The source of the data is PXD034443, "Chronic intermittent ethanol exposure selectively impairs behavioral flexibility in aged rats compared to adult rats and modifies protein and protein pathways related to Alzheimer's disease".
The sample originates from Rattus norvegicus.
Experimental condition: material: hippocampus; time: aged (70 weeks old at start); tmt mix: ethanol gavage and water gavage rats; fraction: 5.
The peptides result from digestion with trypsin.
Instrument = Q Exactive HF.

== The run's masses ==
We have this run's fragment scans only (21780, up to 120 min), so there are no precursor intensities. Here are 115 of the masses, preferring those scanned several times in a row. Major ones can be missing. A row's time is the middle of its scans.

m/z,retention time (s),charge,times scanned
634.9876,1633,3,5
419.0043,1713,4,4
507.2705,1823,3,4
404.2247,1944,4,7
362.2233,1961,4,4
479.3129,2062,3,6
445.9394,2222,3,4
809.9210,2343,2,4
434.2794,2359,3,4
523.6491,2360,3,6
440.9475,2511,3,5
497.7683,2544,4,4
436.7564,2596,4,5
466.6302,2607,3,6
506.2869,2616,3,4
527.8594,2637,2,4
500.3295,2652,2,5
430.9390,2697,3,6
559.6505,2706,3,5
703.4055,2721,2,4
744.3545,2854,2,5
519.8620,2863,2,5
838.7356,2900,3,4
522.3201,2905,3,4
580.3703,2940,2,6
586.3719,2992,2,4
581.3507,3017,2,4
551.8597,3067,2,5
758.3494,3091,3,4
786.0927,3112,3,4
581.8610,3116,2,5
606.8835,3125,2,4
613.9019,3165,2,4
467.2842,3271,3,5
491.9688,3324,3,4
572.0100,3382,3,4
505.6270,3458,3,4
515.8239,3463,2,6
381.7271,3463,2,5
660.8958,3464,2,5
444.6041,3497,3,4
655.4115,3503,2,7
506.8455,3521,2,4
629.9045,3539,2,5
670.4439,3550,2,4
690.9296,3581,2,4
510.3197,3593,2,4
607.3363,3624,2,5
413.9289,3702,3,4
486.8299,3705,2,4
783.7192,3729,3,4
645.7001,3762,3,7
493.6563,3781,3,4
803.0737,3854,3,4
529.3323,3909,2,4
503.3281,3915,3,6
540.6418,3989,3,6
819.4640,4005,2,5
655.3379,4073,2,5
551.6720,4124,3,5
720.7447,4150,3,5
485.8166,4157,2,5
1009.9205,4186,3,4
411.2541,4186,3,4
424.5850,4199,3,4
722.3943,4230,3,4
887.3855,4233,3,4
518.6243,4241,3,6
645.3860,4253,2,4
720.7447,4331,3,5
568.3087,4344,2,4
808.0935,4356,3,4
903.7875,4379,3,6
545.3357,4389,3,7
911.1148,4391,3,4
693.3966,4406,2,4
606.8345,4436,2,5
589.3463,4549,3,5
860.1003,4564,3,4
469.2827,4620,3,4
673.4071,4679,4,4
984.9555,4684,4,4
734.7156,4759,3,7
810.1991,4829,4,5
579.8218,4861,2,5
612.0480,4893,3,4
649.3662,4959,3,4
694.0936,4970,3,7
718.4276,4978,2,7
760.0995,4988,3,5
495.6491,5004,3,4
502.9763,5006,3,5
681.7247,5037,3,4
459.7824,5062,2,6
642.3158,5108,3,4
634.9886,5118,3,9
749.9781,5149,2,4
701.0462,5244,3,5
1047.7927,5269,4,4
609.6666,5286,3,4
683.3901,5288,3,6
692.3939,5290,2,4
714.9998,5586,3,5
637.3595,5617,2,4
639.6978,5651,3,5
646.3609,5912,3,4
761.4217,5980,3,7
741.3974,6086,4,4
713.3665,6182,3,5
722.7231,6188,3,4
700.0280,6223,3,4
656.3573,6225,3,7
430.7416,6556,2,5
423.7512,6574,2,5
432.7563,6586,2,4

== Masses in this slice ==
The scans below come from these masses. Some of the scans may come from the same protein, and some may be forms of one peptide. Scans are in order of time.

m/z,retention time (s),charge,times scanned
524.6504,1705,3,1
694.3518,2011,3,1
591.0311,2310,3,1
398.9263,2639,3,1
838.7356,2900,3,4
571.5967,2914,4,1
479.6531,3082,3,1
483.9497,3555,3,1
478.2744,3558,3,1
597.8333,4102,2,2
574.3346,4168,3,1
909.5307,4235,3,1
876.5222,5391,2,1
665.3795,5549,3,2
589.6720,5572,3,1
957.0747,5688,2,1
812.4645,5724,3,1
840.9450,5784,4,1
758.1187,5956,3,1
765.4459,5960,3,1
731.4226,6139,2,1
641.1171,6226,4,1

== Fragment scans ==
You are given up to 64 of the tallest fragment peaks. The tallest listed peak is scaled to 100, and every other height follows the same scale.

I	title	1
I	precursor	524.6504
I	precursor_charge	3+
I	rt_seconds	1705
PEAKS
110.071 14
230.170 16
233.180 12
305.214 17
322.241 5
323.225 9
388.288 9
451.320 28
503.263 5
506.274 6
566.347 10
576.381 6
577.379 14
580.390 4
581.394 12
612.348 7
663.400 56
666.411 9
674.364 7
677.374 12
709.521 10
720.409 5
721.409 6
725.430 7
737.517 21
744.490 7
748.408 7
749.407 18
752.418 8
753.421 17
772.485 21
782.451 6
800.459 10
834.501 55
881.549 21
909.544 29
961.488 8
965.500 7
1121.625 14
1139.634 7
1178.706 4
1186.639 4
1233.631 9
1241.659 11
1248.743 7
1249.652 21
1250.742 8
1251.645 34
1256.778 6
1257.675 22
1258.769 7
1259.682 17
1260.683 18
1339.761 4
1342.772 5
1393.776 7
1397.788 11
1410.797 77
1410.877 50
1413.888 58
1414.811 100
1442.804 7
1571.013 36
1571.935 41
Sequence: unidentified

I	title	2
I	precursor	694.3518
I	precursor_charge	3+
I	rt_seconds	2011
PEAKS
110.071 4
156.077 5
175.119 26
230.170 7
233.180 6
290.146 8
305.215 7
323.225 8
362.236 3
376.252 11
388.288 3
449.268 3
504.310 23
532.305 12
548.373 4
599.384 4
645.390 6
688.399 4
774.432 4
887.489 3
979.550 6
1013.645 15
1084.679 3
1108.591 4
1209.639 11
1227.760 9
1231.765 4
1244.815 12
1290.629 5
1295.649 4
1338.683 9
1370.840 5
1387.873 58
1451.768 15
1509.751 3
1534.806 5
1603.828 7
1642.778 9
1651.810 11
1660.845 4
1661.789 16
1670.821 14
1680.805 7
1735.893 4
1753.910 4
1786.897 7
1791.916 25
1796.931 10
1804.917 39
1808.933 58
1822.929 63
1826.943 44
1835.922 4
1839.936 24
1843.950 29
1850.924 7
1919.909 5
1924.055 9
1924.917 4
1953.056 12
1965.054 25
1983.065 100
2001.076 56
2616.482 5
Sequence: [TMTpro]-GST[Phospho]IETEQK[TMTpro]EDR
Match probability: 95%
Other candidates: -
From: ENAH, actin regulator (Enah, A0A8I6GMP8)
Fragment matches: y1+ (175.119), y2+ (290.146), y5+ (979.550), y6+ (1108.591), y7+ (1209.639), y8+ (1338.683), y9+ (1451.768), b1+ (362.236), b2+ (449.268), b10+ (1791.916), y10-H3PO4+ (1534.806), b3-H3PO4+ (532.305), b4-H3PO4+ (645.390), b5-H3PO4+ (774.432), intact tag (305.215)

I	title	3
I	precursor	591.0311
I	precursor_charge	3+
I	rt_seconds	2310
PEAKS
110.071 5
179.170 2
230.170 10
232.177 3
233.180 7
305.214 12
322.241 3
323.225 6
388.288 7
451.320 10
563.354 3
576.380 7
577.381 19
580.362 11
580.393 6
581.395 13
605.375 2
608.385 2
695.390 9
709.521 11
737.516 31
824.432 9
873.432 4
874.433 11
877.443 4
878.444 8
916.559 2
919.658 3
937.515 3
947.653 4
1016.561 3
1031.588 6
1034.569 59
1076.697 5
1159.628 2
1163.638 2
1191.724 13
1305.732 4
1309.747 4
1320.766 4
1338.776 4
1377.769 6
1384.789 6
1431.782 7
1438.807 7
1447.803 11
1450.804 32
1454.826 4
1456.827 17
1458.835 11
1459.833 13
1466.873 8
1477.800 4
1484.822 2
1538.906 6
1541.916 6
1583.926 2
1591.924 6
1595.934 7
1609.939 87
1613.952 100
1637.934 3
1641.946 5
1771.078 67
Sequence: [TMTpro]-K[TMTpro]PLEDEK[TMTpro]
Match probability: 99%
Other candidates: -
From: Glutathione S-transferase alpha-3 (Gsta3, P04904)
Fragment matches: y1+ (451.320), y2+ (580.362), y3+ (695.390), y4+ (824.432), y5+ (937.515), y6+ (1034.569), b1+ (737.516), b3+ (947.653), b4+ (1076.697), b5+ (1191.724), b6+ (1320.766), y6-H2O+ (1016.561), a1+ (709.521), a3+ (919.658), p+ (1771.078), intact tag (305.214)

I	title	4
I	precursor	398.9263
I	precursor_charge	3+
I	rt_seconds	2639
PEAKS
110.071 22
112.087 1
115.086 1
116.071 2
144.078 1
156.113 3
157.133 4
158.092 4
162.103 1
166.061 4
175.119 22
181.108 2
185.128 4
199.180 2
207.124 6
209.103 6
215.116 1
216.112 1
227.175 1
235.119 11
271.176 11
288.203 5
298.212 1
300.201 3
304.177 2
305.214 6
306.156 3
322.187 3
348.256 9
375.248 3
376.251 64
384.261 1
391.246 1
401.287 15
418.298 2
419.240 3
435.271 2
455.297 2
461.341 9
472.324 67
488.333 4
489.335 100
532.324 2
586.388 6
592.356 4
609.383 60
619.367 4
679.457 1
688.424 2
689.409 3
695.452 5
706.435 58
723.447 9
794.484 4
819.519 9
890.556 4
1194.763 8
Sequence: [TMTpro]-ALPHAILR
Match probability: 99%
Other candidates: -
From: Actin, cytoplasmic 1 (Actb, P60711) (or a close relative)
Fragment matches: y1+ (175.119), y2+ (288.203), y3+ (401.287), y4+ (472.324), y5+ (609.383), y6+ (706.435), y7+ (819.519), b1+ (376.251), b2+ (489.335), b3+ (586.388), b4+ (723.447), b5+ (794.484), y1-NH3+ (158.092), y2-NH3+ (271.176), y3-NH3+ (384.261), y4-NH3+ (455.297), y5-NH3+ (592.356), y6-NH3+ (689.409), a1+ (348.256), a2+ (461.341), a4+ (695.452), p+ (1194.763), internal AI-CO (157.133), internal HA-CO (181.108), internal AI (185.128), internal IL-CO (199.180), internal PH-CO (207.124), internal HA (209.103), internal IL (227.175), internal PH (235.119), internal AIL (298.212), internal PHA (306.156), internal HAI (322.187), internal LPHA (419.240), internal HAIL (435.271), internal PHAIL (532.324), immonium H (110.071), immonium R-NH3 (112.087), intact tag (305.214)

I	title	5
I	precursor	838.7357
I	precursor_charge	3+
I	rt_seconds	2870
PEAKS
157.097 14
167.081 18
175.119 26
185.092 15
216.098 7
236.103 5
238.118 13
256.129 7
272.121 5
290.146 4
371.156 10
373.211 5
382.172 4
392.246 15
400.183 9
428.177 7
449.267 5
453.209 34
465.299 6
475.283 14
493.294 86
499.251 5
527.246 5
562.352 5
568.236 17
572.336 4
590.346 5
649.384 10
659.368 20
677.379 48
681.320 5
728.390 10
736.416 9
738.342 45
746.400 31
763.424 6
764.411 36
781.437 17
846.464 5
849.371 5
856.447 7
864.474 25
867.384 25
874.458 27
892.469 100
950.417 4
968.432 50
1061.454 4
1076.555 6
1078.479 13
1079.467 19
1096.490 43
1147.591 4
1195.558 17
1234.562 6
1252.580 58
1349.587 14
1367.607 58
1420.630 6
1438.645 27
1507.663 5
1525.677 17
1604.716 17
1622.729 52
Sequence: [TMTpro]-STPSSQPSAN[Deamidated]GVQTEGLDYDR
Match probability: 99%
Other candidates: -
From: ENAH, actin regulator (Enah, A0A8I6GMP8)
Fragment matches: y1+ (175.119), y2+ (290.146), y3+ (453.209), y4+ (568.236), y5+ (681.320), y6+ (738.342), y7+ (867.384), y8+ (968.432), y9+ (1096.490), y10+ (1195.558), y11+ (1252.580), y12+ (1367.607), y13+ (1438.645), y14+ (1525.677), y15+ (1622.729), b1+ (392.246), b2+ (493.294), b3+ (590.346), b4+ (677.379), b5+ (764.411), b6+ (892.469), b8+ (1076.555), b9+ (1147.591), y7-H2O+ (849.371), y8-H2O+ (950.417), y9-H2O+ (1078.479), y9-NH3+ (1079.467), y11-H2O+ (1234.562), y12-H2O+ (1349.587), y13-H2O+ (1420.630), y14-H2O+ (1507.663), y15-H2O+ (1604.716), b2-H2O+ (475.283), b3-H2O+ (572.336), b4-H2O+ (659.368), b5-H2O+ (746.400), b6-H2O+ (874.458), a2+ (465.299), a3+ (562.352), a4+ (649.384), a5+ (736.416), a6+ (864.474), internal GV (157.097), internal PS-H2O (167.081), internal PS (185.092), internal SQ (216.098), internal PSA-H2O (238.118), internal PSA (256.129), internal PSAN[Deamidated] (371.156), internal PSSQ (400.183), internal PSAN[Deamidated]G (428.177), internal PSAN[Deamidated]GV (527.246)

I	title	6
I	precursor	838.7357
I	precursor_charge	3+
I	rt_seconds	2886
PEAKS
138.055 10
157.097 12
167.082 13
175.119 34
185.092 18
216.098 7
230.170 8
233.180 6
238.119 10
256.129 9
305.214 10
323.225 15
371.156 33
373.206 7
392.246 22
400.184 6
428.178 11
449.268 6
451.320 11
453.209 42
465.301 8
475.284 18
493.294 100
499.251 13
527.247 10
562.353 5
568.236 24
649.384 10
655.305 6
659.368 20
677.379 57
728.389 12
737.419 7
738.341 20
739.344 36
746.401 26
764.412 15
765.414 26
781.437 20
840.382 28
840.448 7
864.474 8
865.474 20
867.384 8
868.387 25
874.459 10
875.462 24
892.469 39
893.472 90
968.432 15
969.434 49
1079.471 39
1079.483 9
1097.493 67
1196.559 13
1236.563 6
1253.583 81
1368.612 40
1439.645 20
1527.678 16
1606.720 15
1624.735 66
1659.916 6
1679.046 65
The same precursor as scan 5 and at about the same time. A modification may sit on another residue here, which would move the fragments between the two sites. Recurring here: scan 5's b5+, b6+, y1+, y3+, y4+, y6+, y7+ and y8+.
Sequence: [TMTpro]-STPSSQPSANGVQ[Deamidated]TEGLDYDR
Match probability: 70%
Other candidates: [TMTpro]-STPSSQPSAN[Deamidated]GVQTEGLDYDR - 30%
From: ENAH, actin regulator (Enah, A0A8I6GMP8)
Fragment matches for the leading candidate: y1+ (175.119), y3+ (453.209), y4+ (568.236), y6+ (738.341), y7+ (867.384), y8+ (968.432), b1+ (392.246), b2+ (493.294), b4+ (677.379), b5+ (764.412), b6+ (892.469), y9-H2O+ (1079.471), b2-H2O+ (475.284), b4-H2O+ (659.368), b5-H2O+ (746.401), b6-H2O+ (874.459), a2+ (465.301), a3+ (562.353), a4+ (649.384), a6+ (864.474), internal GV (157.097), internal PS-H2O (167.082), internal PS (185.092), internal SQ (216.098), internal PSA-H2O (238.119), internal PSA (256.129), internal PSSQ (400.184), intact tag (305.214)

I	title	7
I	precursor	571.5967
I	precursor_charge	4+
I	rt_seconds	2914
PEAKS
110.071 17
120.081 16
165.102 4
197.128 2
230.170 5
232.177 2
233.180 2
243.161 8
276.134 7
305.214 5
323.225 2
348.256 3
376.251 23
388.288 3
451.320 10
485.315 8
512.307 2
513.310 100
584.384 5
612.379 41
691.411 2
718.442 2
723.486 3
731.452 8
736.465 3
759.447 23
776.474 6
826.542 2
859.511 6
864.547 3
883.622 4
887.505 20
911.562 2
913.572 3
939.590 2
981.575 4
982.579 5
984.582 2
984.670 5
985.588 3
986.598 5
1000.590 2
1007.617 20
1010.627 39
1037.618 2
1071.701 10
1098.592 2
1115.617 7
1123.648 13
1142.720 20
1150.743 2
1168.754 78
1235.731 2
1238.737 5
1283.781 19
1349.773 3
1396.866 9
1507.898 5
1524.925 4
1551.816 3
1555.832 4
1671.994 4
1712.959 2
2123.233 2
Sequence: [TMTpro]-AHVFQIDPSTK[TMTpro]K[TMTpro]
Match probability: 99%
Other candidates: -
From: Homer protein homolog 2 (Homer2, O88801)
Fragment matches: y1+ (451.320), y2+ (883.622), y3+ (984.670), y4+ (1071.701), y5+ (1168.754), y6+ (1283.781), y7+ (1396.866), y8+ (1524.925), y9+ (1671.994), b1+ (376.251), b2+ (513.310), b3+ (612.379), b4+ (759.447), b5+ (887.505), b6+ (1000.590), b7+ (1115.617), y5-H2O+ (1150.743), y8-NH3+ (1507.898), b6-H2O+ (982.579), b7-NH3+ (1098.592), a1+ (348.256), a2+ (485.315), a3+ (584.384), a4+ (731.452), a5+ (859.511), internal FQ (276.134), internal PSTK[TMTpro] (718.442), immonium H (110.071), immonium F (120.081), intact tag (305.214)

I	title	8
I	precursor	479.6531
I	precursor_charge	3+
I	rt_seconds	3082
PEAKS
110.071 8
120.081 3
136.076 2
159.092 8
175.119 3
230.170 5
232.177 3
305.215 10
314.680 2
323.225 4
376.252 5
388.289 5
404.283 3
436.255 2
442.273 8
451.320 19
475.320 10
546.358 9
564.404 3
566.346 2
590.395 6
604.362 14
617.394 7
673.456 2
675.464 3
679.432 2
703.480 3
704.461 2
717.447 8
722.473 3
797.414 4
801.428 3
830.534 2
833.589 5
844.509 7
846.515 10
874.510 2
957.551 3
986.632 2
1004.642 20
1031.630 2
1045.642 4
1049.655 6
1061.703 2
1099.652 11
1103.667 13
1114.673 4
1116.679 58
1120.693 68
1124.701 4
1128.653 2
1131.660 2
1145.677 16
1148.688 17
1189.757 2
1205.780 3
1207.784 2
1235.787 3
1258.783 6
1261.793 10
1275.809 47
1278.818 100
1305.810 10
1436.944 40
Sequence: [TMTpro]-AVELLRK[TMTpro]
Match probability: 75%
Other candidates: [TMTpro]-AVEIIRK[TMTpro] - 15%
From: Proteasome subunit beta type-2 (Psmb2, P40307) (or a close relative)
Fragment matches for the leading candidate: y1+ (451.320), y4+ (833.589), y6+ (1061.703), b1+ (376.252), b2+ (475.320), b3+ (604.362), b4+ (717.447), b5+ (830.534), b6+ (986.632), y2-NH3+ (590.395), y3-NH3+ (703.480), p+ (1436.944), intact tag (305.215)

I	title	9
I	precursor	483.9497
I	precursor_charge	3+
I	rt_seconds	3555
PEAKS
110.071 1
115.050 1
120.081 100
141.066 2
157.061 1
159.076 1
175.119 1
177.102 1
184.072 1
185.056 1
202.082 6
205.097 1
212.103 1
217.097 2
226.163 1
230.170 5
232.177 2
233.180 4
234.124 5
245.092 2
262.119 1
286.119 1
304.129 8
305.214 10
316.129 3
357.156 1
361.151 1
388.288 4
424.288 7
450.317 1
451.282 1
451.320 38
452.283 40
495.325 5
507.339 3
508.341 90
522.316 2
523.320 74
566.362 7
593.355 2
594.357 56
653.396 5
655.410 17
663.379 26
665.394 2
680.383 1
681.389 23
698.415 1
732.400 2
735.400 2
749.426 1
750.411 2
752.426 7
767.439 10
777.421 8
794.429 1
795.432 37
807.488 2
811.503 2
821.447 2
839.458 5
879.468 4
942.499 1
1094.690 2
Sequence: [TMTpro]-FAASNFGK[TMTpro]
Match probability: 99%
Other candidates: -
From: Protein unc-13 homolog A (Unc13a, Q62768) (or a close relative)
Fragment matches: y1+ (451.320), y1++ (226.163), y2+ (508.341), y3+ (655.410), b1+ (452.283), b2+ (523.320), b3+ (594.357), b4+ (681.389), b5+ (795.432), b6+ (942.499), y4-NH3+ (752.426), y5-NH3+ (839.458), b4-H2O+ (663.379), b5-H2O+ (777.421), a1+ (424.288), a2+ (495.325), a3+ (566.362), a4+ (653.396), a5+ (767.439), internal AS-H2O (141.066), internal AS (159.076), internal FG-CO (177.102), internal SN-H2O (184.072), internal SN (202.082), internal FG (205.097), internal NF-CO (234.124), internal NF (262.119), immonium F (120.081), intact tag (305.214)

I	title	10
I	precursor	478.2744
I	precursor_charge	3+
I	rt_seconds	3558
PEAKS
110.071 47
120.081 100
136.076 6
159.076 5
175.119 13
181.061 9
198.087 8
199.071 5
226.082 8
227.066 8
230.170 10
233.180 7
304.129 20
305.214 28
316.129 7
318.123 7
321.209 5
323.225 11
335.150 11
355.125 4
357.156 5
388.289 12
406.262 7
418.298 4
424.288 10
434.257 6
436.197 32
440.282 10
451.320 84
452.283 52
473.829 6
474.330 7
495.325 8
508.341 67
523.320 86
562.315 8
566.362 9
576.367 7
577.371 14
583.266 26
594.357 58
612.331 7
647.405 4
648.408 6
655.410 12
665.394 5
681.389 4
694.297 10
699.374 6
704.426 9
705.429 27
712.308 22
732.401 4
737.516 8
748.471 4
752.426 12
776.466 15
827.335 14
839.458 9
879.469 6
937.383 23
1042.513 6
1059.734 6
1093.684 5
Against scan 9, the neutral mass is about 17.03 Da lighter. Shared peaks include scan 9's b1+, b2+, b3+, b4+, y1+, y2+ and y3+.
Sequence: [TMTpro]-FAASN[Ammonia-loss]FGK[TMTpro]
Match probability: 90%
Other candidates: -
From: Protein unc-13 homolog A (Unc13a, Q62768) (or a close relative)
Fragment matches: y1+ (451.320), y2+ (508.341), y3+ (655.410), y4+ (752.426), y5+ (839.458), b1+ (452.283), b2+ (523.320), b3+ (594.357), b4+ (681.389), a1+ (424.288), a2+ (495.325), a3+ (566.362), internal AS (159.076), immonium F (120.081), intact tag (305.214)

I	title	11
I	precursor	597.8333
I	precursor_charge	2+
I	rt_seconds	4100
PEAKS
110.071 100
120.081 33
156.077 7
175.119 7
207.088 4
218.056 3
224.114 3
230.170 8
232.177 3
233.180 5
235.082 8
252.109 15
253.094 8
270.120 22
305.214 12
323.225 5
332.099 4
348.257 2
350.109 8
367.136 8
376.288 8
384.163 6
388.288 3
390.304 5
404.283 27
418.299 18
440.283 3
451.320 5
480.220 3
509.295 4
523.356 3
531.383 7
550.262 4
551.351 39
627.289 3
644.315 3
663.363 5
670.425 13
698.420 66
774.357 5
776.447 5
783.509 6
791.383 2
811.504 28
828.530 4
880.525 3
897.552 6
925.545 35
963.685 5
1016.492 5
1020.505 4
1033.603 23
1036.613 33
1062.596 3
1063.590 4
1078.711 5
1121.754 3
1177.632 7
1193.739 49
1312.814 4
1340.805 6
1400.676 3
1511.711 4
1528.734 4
Sequence: [TMTpro]-VFFINHN
Match probability: 99%
Other candidates: -
From: E3 ubiquitin-protein ligase NEDD4 (Nedd4, Q62940)
Fragment matches: y2+ (270.120), y3+ (384.163), y5+ (644.315), y6+ (791.383), b1+ (404.283), b2+ (551.351), b3+ (698.420), b4+ (811.504), b5+ (925.545), b6+ (1062.596), y2-H2O+ (252.109), y2-NH3+ (253.094), y3-NH3+ (367.136), y4-NH3+ (480.220), y5-NH3+ (627.289), y6-NH3+ (774.357), a1+ (376.288), a2+ (523.356), a3+ (670.425), a4+ (783.509), a5+ (897.552), immonium H (110.071), immonium F (120.081), intact tag (305.214)

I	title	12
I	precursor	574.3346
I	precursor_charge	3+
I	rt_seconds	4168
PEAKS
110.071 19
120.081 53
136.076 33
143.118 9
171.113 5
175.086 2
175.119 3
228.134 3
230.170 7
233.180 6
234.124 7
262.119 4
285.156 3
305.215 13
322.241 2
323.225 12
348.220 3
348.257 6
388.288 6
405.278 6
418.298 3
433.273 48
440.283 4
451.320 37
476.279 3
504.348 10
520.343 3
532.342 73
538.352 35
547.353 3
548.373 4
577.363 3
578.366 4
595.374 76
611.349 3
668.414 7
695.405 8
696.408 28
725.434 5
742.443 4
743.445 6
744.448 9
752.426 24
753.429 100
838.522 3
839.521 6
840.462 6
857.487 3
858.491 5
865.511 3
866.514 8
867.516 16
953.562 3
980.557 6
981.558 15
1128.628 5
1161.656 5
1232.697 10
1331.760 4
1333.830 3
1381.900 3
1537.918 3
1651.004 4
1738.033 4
Sequence: [TMTpro]-QVYGLNFGSK[TMTpro]
Match probability: 99%
Other candidates: -
From: ENAH, actin regulator (Enah, A0A8I6GMP8)
Fragment matches: y1+ (451.320), y2+ (538.352), y3+ (595.374), y4+ (742.443), b1+ (433.273), b2+ (532.342), b3+ (695.405), b4+ (752.426), b5+ (865.511), y2-H2O+ (520.343), y3-H2O+ (577.363), y6-H2O++ (476.279), a1+ (405.278), a2+ (504.348), internal GL-CO (143.118), internal GL (171.113), internal LN (228.134), internal NF-CO (234.124), internal NF (262.119), internal GLN (285.156), immonium F (120.081), immonium Y (136.076), intact tag (305.215)

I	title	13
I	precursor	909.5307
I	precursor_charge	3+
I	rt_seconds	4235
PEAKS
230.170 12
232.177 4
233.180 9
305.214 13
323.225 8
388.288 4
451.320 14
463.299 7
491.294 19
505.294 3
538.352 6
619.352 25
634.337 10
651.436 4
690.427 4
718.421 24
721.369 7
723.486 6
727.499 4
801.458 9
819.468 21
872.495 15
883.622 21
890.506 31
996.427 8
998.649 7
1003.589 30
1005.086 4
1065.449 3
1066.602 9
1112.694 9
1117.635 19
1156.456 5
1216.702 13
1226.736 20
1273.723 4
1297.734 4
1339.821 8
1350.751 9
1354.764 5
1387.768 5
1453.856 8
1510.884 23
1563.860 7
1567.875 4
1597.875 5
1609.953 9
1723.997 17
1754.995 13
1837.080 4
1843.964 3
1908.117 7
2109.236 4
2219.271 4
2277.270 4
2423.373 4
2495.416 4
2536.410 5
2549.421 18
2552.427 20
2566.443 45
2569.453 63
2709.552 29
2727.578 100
Sequence: [TMTpro]-WQVTAINVGNINNDK[TMTpro]K[TMTpro]
Match probability: 99%
Other candidates: -
From: Glutamate receptor 2 (Gria2, P19491)
Fragment matches: y1+ (451.320), y2+ (883.622), y3+ (998.649), y4+ (1112.694), y5+ (1226.736), y6+ (1339.821), y7+ (1453.856), y8+ (1510.884), y9+ (1609.953), y10+ (1723.997), y11+ (1837.080), y12+ (1908.117), y13++ (1005.086), b1+ (491.294), b2+ (619.352), b3+ (718.421), b4+ (819.468), b5+ (890.506), b6+ (1003.589), b7+ (1117.635), b8+ (1216.702), b9+ (1273.723), b10+ (1387.768), b14+ (1843.964), y15-NH3+ (2219.271), b4-H2O+ (801.458), b5-H2O+ (872.495), b12-NH3+ (1597.875), a1+ (463.299), a3+ (690.427), intact tag (305.214)

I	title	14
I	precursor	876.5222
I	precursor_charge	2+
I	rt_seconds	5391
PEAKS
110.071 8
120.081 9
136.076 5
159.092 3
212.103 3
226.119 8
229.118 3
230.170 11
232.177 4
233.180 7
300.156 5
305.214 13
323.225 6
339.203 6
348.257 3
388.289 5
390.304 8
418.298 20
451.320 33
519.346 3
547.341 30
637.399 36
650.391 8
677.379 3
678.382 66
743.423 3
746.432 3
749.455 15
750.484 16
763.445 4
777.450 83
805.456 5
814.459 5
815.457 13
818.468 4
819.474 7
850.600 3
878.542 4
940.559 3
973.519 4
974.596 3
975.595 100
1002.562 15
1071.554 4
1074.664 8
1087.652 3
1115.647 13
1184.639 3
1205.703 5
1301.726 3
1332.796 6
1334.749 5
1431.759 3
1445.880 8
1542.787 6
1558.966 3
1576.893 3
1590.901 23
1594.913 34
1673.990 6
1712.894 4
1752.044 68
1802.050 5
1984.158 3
Sequence: [TMTpro]-LEMVPQIWK[TMTpro]
Match probability: 99%
Other candidates: -
From: Small ribosomal subunit protein mS39 (Ptcd3, A0A8I6ANU2)
Fragment matches: y1+ (451.320), y2+ (637.399), y3+ (750.484), y4+ (878.542), y5+ (975.595), y6+ (1074.664), y7+ (1205.703), y8+ (1334.749), b1+ (418.298), b2+ (547.341), b3+ (678.382), b4+ (777.450), b6+ (1002.562), b7+ (1115.647), b8+ (1301.726), a1+ (390.304), a2+ (519.346), a3+ (650.391), a4+ (749.455), a7+ (1087.652), p+ (1752.044), internal PQ (226.119), internal PQI (339.203), immonium W (159.092), intact tag (305.214)

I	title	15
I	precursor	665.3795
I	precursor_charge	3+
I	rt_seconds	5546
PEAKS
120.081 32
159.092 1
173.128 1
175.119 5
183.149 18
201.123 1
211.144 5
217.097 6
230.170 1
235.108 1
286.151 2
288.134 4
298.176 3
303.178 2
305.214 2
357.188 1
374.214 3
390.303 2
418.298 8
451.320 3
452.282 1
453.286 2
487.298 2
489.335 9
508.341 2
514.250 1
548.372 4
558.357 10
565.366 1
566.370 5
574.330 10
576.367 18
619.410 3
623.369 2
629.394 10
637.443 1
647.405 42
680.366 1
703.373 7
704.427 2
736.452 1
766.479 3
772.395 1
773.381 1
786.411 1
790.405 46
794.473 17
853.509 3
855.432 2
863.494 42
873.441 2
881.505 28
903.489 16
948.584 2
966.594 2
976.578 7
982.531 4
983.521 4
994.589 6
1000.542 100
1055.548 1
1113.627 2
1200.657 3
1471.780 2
Sequence: [TMTpro]-LASAFSLPISESLAQR
Match probability: 99%
Other candidates: -
From: Small ribosomal subunit protein mS39 (Ptcd3, A0A8I6ANU2)
Fragment matches: y1+ (175.119), y2+ (303.178), y3+ (374.214), y4+ (487.298), y5+ (574.330), y6+ (703.373), y7+ (790.405), y8+ (903.489), y9+ (1000.542), y10+ (1113.627), y11+ (1200.657), b1+ (418.298), b2+ (489.335), b3+ (576.367), b4+ (647.405), b5+ (794.473), b6+ (881.505), b7+ (994.589), y2-NH3+ (286.151), y3-NH3+ (357.188), y7-H2O+ (772.395), y7-NH3+ (773.381), y9-H2O+ (982.531), y9-NH3+ (983.521), b3-H2O+ (558.357), b4-H2O+ (629.394), b6-H2O+ (863.494), b7-H2O+ (976.578), a1+ (390.303), a3+ (548.372), a4+ (619.410), a5+ (766.479), a6+ (853.509), a7+ (966.594), internal SL-CO (173.128), internal LP-CO (183.149), internal SL (201.123), internal LP (211.144), internal FS-H2O (217.097), internal FS (235.108), internal SLP (298.176), internal PISES (514.250), immonium F (120.081), intact tag (305.214)

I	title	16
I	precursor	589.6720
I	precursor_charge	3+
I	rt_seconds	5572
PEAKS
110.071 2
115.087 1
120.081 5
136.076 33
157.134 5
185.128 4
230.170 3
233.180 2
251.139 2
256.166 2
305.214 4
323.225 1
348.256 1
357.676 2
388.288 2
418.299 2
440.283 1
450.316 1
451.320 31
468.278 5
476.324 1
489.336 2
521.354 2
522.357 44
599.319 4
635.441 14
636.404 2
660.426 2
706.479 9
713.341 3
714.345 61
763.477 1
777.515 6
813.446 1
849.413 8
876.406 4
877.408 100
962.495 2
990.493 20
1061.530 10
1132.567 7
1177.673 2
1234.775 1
Sequence: [TMTpro]-YMDYLAALAK[TMTpro]
Match probability: 99%
Other candidates: -
From: Proteasome subunit beta type-2 (Psmb2, P40307)
Fragment matches: y1+ (451.320), y2+ (522.357), y3+ (635.441), y4+ (706.479), y5+ (777.515), b1+ (468.278), b2+ (599.319), b3+ (714.345), b4+ (877.408), b5+ (990.493), b6+ (1061.530), b7+ (1132.567), a1+ (440.283), a4+ (849.413), a5+ (962.495), internal LA-CO (157.134), internal LA (185.128), internal LAA (256.166), immonium Y (136.076), intact tag (305.214)

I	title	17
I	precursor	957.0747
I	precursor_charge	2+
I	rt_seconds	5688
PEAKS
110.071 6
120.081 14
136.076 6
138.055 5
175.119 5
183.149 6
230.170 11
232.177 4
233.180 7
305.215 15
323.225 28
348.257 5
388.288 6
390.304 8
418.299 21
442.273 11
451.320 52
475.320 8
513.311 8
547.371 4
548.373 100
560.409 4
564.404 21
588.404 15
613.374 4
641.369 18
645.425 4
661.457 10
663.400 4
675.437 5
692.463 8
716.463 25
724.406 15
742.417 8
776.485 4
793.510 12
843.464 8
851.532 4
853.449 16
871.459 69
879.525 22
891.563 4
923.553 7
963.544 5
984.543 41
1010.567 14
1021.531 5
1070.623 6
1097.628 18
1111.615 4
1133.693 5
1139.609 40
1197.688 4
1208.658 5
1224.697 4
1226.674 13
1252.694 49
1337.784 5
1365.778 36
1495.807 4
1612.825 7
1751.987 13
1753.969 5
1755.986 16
Sequence: [TMTpro]-LGLQYMELIPK[TMTpro]
Match probability: 99%
Other candidates: -
From: LIM and cysteine-rich domains protein 1 (Lmcd1, Q6AYF2)
Fragment matches: y1+ (451.320), y2+ (548.373), y3+ (661.457), y7+ (1197.688), b1+ (418.299), b2+ (475.320), b3+ (588.404), b4+ (716.463), b5+ (879.525), b6+ (1010.567), b7+ (1139.609), b8+ (1252.694), b9+ (1365.778), a1+ (390.304), a3+ (560.409), a5+ (851.532), a7+ (1111.615), a8+ (1224.697), a9+ (1337.784), immonium Y (136.076), intact tag (305.215)

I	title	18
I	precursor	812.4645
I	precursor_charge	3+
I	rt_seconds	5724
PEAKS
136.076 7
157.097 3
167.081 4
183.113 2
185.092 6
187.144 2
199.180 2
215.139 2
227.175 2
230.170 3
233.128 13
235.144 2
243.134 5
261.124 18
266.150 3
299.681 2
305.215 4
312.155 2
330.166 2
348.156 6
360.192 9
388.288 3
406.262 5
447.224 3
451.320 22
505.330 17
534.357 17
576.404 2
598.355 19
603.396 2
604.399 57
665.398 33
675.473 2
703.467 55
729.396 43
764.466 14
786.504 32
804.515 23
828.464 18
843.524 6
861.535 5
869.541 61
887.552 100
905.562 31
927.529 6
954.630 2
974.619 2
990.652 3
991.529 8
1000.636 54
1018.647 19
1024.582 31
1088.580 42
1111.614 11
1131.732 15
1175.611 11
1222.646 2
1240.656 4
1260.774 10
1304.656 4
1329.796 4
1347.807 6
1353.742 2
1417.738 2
Sequence: [TMTpro]-TVVVTTILESPYVMM[Oxidation]K[TMTpro]
Match probability: 99%
Other candidates: -
From: Glutamate receptor 2 (Gria2, P19491)
Fragment matches: y1+ (451.320), y2+ (598.355), y2++ (299.681), y3+ (729.396), y4+ (828.464), y5+ (991.529), y6+ (1088.580), y7+ (1175.611), y8+ (1304.656), y9+ (1417.738), b1+ (406.262), b2+ (505.330), b3+ (604.399), b4+ (703.467), b5+ (804.515), b6+ (905.562), b7+ (1018.647), b8+ (1131.732), b9+ (1260.774), b10+ (1347.807), y2-CH4SO+ (534.357), y3-CH4SO+ (665.398), y4-CH4SO+ (764.466), y5-CH4SO+ (927.529), y6-CH4SO+ (1024.582), y7-CH4SO+ (1111.614), y8-CH4SO+ (1240.656), y9-CH4SO+ (1353.742), b5-H2O+ (786.504), b6-H2O+ (887.552), b7-H2O+ (1000.636), b10-H2O+ (1329.796), a3+ (576.404), a4+ (675.473), a7+ (990.652), internal SP-CO (157.097), internal SP-H2O (167.081), internal SP (185.092), internal TI-CO (187.144), internal IL-CO (199.180), internal TI (215.139), internal IL (227.175), internal PY-CO (233.128), internal LE (243.134), internal PY (261.124), internal LES-H2O (312.155), internal LES (330.166), internal SPY (348.156), internal PYV (360.192), internal SPYV (447.224), immonium Y (136.076), intact tag (305.215)

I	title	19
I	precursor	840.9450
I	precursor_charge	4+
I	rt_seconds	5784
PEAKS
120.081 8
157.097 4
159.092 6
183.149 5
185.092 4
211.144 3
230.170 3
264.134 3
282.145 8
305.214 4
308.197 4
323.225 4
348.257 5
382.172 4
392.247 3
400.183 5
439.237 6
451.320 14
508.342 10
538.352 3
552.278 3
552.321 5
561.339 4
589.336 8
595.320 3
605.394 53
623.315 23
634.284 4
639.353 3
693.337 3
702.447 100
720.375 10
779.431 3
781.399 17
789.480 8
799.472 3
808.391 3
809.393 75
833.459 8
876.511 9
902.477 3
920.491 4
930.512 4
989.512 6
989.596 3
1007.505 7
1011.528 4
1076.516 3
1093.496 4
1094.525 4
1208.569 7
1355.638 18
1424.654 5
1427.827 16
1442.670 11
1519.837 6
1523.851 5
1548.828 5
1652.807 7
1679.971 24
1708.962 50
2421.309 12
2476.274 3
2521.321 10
Sequence: [TMTpro]-SC[Carbamidomethyl]AWPTSNFSPLPPSPPIMISSPPGK[TMTpro]
Match probability: 99%
Other candidates: -
From: ENAH, actin regulator (Enah, A0A8I6GMP8)
Fragment matches: y1+ (451.320), y2+ (508.342), y3+ (605.394), y4+ (702.447), y5+ (789.480), y6+ (876.511), y7+ (989.596), y11+ (1427.827), y14+ (1708.962), b1+ (392.247), b2+ (552.278), b3+ (623.315), b4+ (809.393), b7+ (1094.525), b8+ (1208.569), b9+ (1355.638), b10+ (1442.670), b12+ (1652.807), b7-H2O+ (1076.516), b10-H2O+ (1424.654), a3+ (595.320), a4+ (781.399), internal SP-CO (157.097), internal PL-CO (183.149), internal SP (185.092), internal PL (211.144), internal PPS-H2O (264.134), internal PPS (282.145), internal PLP (308.197), internal PTSN (400.183), internal PPIM (439.237), internal PPIMI (552.321), internal PLPPSP (589.336), internal PTSNFS (634.284), internal PPIMIS (639.353), immonium F (120.081), immonium W (159.092), intact tag (305.214)

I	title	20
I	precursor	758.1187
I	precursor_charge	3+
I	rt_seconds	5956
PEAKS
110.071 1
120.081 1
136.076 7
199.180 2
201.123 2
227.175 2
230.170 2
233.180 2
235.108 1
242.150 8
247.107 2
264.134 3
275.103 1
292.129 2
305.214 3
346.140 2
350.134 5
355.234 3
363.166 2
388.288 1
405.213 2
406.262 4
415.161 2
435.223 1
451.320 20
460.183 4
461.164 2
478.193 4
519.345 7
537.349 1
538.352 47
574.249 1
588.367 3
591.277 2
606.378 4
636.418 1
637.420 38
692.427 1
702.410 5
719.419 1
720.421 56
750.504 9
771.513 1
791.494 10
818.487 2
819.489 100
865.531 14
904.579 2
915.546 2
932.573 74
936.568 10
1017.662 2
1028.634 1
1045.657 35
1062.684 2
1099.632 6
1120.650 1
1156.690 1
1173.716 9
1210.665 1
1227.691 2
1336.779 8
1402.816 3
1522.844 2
Sequence: [TMTpro]-TISNVLLQYADIVSK[TMTpro]
Match probability: 99%
Other candidates: -
From: Protein unc-13 homolog A (Unc13a, Q62768)
Fragment matches: y1+ (451.320), y2+ (538.352), y3+ (637.420), y4+ (750.504), y5+ (865.531), y6+ (936.568), y7+ (1099.632), y8+ (1227.691), b1+ (406.262), b2+ (519.345), b3+ (606.378), b4+ (720.421), b5+ (819.489), b6+ (932.573), b7+ (1045.657), b8+ (1173.716), b9+ (1336.779), b11+ (1522.844), y8-NH3+ (1210.665), b3-H2O+ (588.367), b4-H2O+ (702.410), b6-NH3+ (915.546), b7-NH3+ (1028.634), b8-NH3+ (1156.690), a4+ (692.427), a5+ (791.494), a6+ (904.579), a7+ (1017.662), internal LL-CO (199.180), internal IS (201.123), internal LL (227.175), internal YA (235.108), internal LQ (242.150), internal QY-CO (264.134), internal QY (292.129), internal YAD (350.134), internal LLQ (355.234), internal QYA (363.166), internal LQY (405.213), internal QYAD (478.193), immonium Y (136.076), intact tag (305.214)

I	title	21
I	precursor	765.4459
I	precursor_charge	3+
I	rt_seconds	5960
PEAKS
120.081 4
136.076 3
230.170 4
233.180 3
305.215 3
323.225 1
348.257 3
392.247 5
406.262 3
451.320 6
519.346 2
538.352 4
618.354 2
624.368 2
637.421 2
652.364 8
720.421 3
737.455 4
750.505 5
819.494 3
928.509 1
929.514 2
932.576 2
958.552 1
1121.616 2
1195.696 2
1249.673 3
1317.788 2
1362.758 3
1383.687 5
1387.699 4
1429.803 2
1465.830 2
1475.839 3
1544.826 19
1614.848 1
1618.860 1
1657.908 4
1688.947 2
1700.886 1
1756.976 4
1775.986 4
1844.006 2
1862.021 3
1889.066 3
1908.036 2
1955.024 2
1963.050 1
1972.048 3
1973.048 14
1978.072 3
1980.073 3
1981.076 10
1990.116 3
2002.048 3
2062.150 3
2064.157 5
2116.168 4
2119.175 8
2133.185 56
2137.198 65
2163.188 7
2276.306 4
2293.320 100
Relative to scan 20, this peptide measures about 21.98 Da heavier. Shared peaks include scan 20's b2+, b4+, b5+, b6+, y1+, y2+, y3+ and y4+. Moved by the same mass: that scan's b11+ to 1544.826, y6+ to 958.552, y7+ to 1121.616, y8+ to 1249.673.
Sequence: [TMTpro]-TISNVLLQYADIVSK[TMTpro] + a sodium ion in place of a proton (+21.982 Da) (site open)
Match probability: 90%
Other candidates: -
From: Protein unc-13 homolog A (Unc13a, Q62768)
Fragment matches: y1+ (451.320), y2+ (538.352), y3+ (637.421), y4+ (750.505), y6+ (958.552), y7+ (1121.616), y8+ (1249.673), y9+ (1362.758), y10+ (1475.839), y12+ (1688.947), y13+ (1775.986), y14+ (1889.066), b1+ (406.262), b2+ (519.346), b4+ (720.421), b5+ (819.494), b6+ (932.576), b11+ (1544.826), b12+ (1657.908), b13+ (1756.976), b14+ (1844.006), immonium Y (136.076), intact tag (305.215)

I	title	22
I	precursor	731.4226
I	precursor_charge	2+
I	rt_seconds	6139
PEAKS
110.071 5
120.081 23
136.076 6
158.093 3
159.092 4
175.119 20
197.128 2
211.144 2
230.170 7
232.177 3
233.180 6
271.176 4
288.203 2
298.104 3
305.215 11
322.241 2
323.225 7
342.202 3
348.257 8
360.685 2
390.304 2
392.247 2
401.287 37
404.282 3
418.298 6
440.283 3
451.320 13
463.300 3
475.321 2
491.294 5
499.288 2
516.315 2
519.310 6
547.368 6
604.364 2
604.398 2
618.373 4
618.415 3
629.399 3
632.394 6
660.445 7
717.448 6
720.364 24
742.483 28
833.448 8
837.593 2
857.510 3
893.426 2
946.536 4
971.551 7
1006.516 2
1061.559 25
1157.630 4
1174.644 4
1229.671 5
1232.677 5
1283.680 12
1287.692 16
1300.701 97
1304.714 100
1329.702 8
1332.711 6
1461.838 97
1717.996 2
Sequence: [TMTpro]-WNDILDLLR
Match probability: 99%
Other candidates: -
From: Small ribosomal subunit protein mS39 (Ptcd3, A0A8I6ANU2)
Fragment matches: y1+ (175.119), y2+ (288.203), y3+ (401.287), y4+ (516.315), y5+ (629.399), y6+ (742.483), y7+ (857.510), y8+ (971.551), b1+ (491.294), b3+ (720.364), b4+ (833.448), b5+ (946.536), b6+ (1061.559), b7+ (1174.644), y1-NH3+ (158.093), y2-NH3+ (271.176), y4-NH3+ (499.288), a1+ (463.300), p+ (1461.838), internal DIL (342.202), immonium W (159.092), intact tag (305.215)

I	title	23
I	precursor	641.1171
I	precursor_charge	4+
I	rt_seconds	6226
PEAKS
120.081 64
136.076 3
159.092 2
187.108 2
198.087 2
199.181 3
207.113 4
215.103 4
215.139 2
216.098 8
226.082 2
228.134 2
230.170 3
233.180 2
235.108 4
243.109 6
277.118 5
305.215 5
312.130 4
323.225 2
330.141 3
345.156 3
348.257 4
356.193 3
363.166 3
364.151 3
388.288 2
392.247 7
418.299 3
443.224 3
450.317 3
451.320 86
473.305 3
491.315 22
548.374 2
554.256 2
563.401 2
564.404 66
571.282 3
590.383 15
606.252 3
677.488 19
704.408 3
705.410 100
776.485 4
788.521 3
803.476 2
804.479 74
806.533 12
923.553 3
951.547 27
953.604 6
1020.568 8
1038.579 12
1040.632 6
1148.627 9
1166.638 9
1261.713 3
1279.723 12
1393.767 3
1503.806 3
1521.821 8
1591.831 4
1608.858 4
Sequence: [TMTpro]-SVVDVFSQLNQSFEIIK[TMTpro]
Match probability: 99%
Other candidates: -
From: Protein unc-13 homolog A (Unc13a, Q62768)
Fragment matches: y1+ (451.320), y2+ (564.404), y3+ (677.488), y4+ (806.533), y5+ (953.604), y6+ (1040.632), b1+ (392.247), b2+ (491.315), b3+ (590.383), b4+ (705.410), b5+ (804.479), b6+ (951.547), b7+ (1038.579), b8+ (1166.638), b9+ (1279.723), b10+ (1393.767), b11+ (1521.821), b12+ (1608.858), y4-H2O+ (788.521), b2-H2O+ (473.305), b7-H2O+ (1020.568), b8-H2O+ (1148.627), b9-H2O+ (1261.713), b11-H2O+ (1503.806), b12-NH3+ (1591.831), a5+ (776.485), a6+ (923.553), internal VD-CO (187.108), internal SQ-H2O (198.087), internal FS-CO (207.113), internal VD (215.103), internal SQ (216.098), internal LN (228.134), internal FS (235.108), internal NQ (243.109), internal FE (277.118), internal NQS-H2O (312.130), internal NQS (330.141), internal FSQ-H2O (345.156), internal QLN (356.193), internal FSQ (363.166), internal SFE (364.151), internal SQLN (443.224), immonium F (120.081), intact tag (305.215)

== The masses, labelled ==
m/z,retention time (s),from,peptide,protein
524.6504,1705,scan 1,unlabelled,-
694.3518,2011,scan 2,[TMTpro]-GST[Phospho]IETEQK[TMTpro]EDR,Enah
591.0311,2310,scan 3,[TMTpro]-K[TMTpro]PLEDEK[TMTpro],Gsta3
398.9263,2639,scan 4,[TMTpro]-ALPHAILR,Actb (or a close relative)
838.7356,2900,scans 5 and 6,[TMTpro]-STPSSQPSAN[Deamidated]GVQTEGLDYDR,Enah
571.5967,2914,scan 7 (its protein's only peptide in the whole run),[TMTpro]-AHVFQIDPSTK[TMTpro]K[TMTpro],Homer2 (rests on one peptide)
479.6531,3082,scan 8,[TMTpro]-AVELLRK[TMTpro] (I or L uncertain),Psmb2 (or a close relative)
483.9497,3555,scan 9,[TMTpro]-FAASNFGK[TMTpro],Unc13a (or a close relative)
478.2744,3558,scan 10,[TMTpro]-FAASN[Ammonia-loss]FGK[TMTpro],Unc13a (or a close relative)
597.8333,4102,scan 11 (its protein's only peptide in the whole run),[TMTpro]-VFFINHN,Nedd4 (rests on one peptide)
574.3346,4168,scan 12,[TMTpro]-QVYGLNFGSK[TMTpro],Enah
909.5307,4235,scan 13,[TMTpro]-WQVTAINVGNINNDK[TMTpro]K[TMTpro],Gria2
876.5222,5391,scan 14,[TMTpro]-LEMVPQIWK[TMTpro],Ptcd3
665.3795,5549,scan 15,[TMTpro]-LASAFSLPISESLAQR,Ptcd3
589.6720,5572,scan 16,[TMTpro]-YMDYLAALAK[TMTpro],Psmb2
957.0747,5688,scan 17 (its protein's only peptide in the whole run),[TMTpro]-LGLQYMELIPK[TMTpro],Lmcd1 (rests on one peptide)
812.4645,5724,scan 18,[TMTpro]-TVVVTTILESPYVMM[Oxidation]K[TMTpro],Gria2
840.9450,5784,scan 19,[TMTpro]-SC[Carbamidomethyl]AWPTSNFSPLPPSPPIMISSPPGK[TMTpro],Enah
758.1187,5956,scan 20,[TMTpro]-TISNVLLQYADIVSK[TMTpro],Unc13a
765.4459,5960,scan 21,"[TMTpro]-TISNVLLQYADIVSK[TMTpro] plus a sodium ion in place of a proton (+21.982 Da), site not determined",Unc13a
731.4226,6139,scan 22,[TMTpro]-WNDILDLLR,Ptcd3
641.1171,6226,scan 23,[TMTpro]-SVVDVFSQLNQSFEIIK[TMTpro],Unc13a

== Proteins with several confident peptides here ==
- Scans 2, 5, 6, 12 and 19: 4 peptides of ENAH, actin regulator (Enah, A0A8I6GMP8). These scans cover residues 85-94, 375-400, 699-710 and 753-773 of its 807 residues.
- Scans 8 and 16: 2 peptides of Proteasome subunit beta type-2 (Psmb2, P40307). These scans cover residues 117-126 and 156-162 of its 201 residues. 1 of the peptides could also come from a close relative.
- Scans 9, 10, 20, 21 and 23: 3 peptides of Protein unc-13 homolog A (Unc13a, Q62768). These scans cover residues 936-943, 1201-1217 and 1237-1251 of its 1735 residues. 1 of the peptides could also come from a close relative.
- Scans 13 and 18: 2 peptides of Glutamate receptor 2 (Gria2, P19491). These scans cover residues 173-188 and 415-430 of its 883 residues.
- Scans 14, 15 and 22: 3 peptides of Small ribosomal subunit protein mS39 (Ptcd3, A0A8I6ANU2). These scans cover residues 336-344, 529-537 and 692-707 of its 747 residues.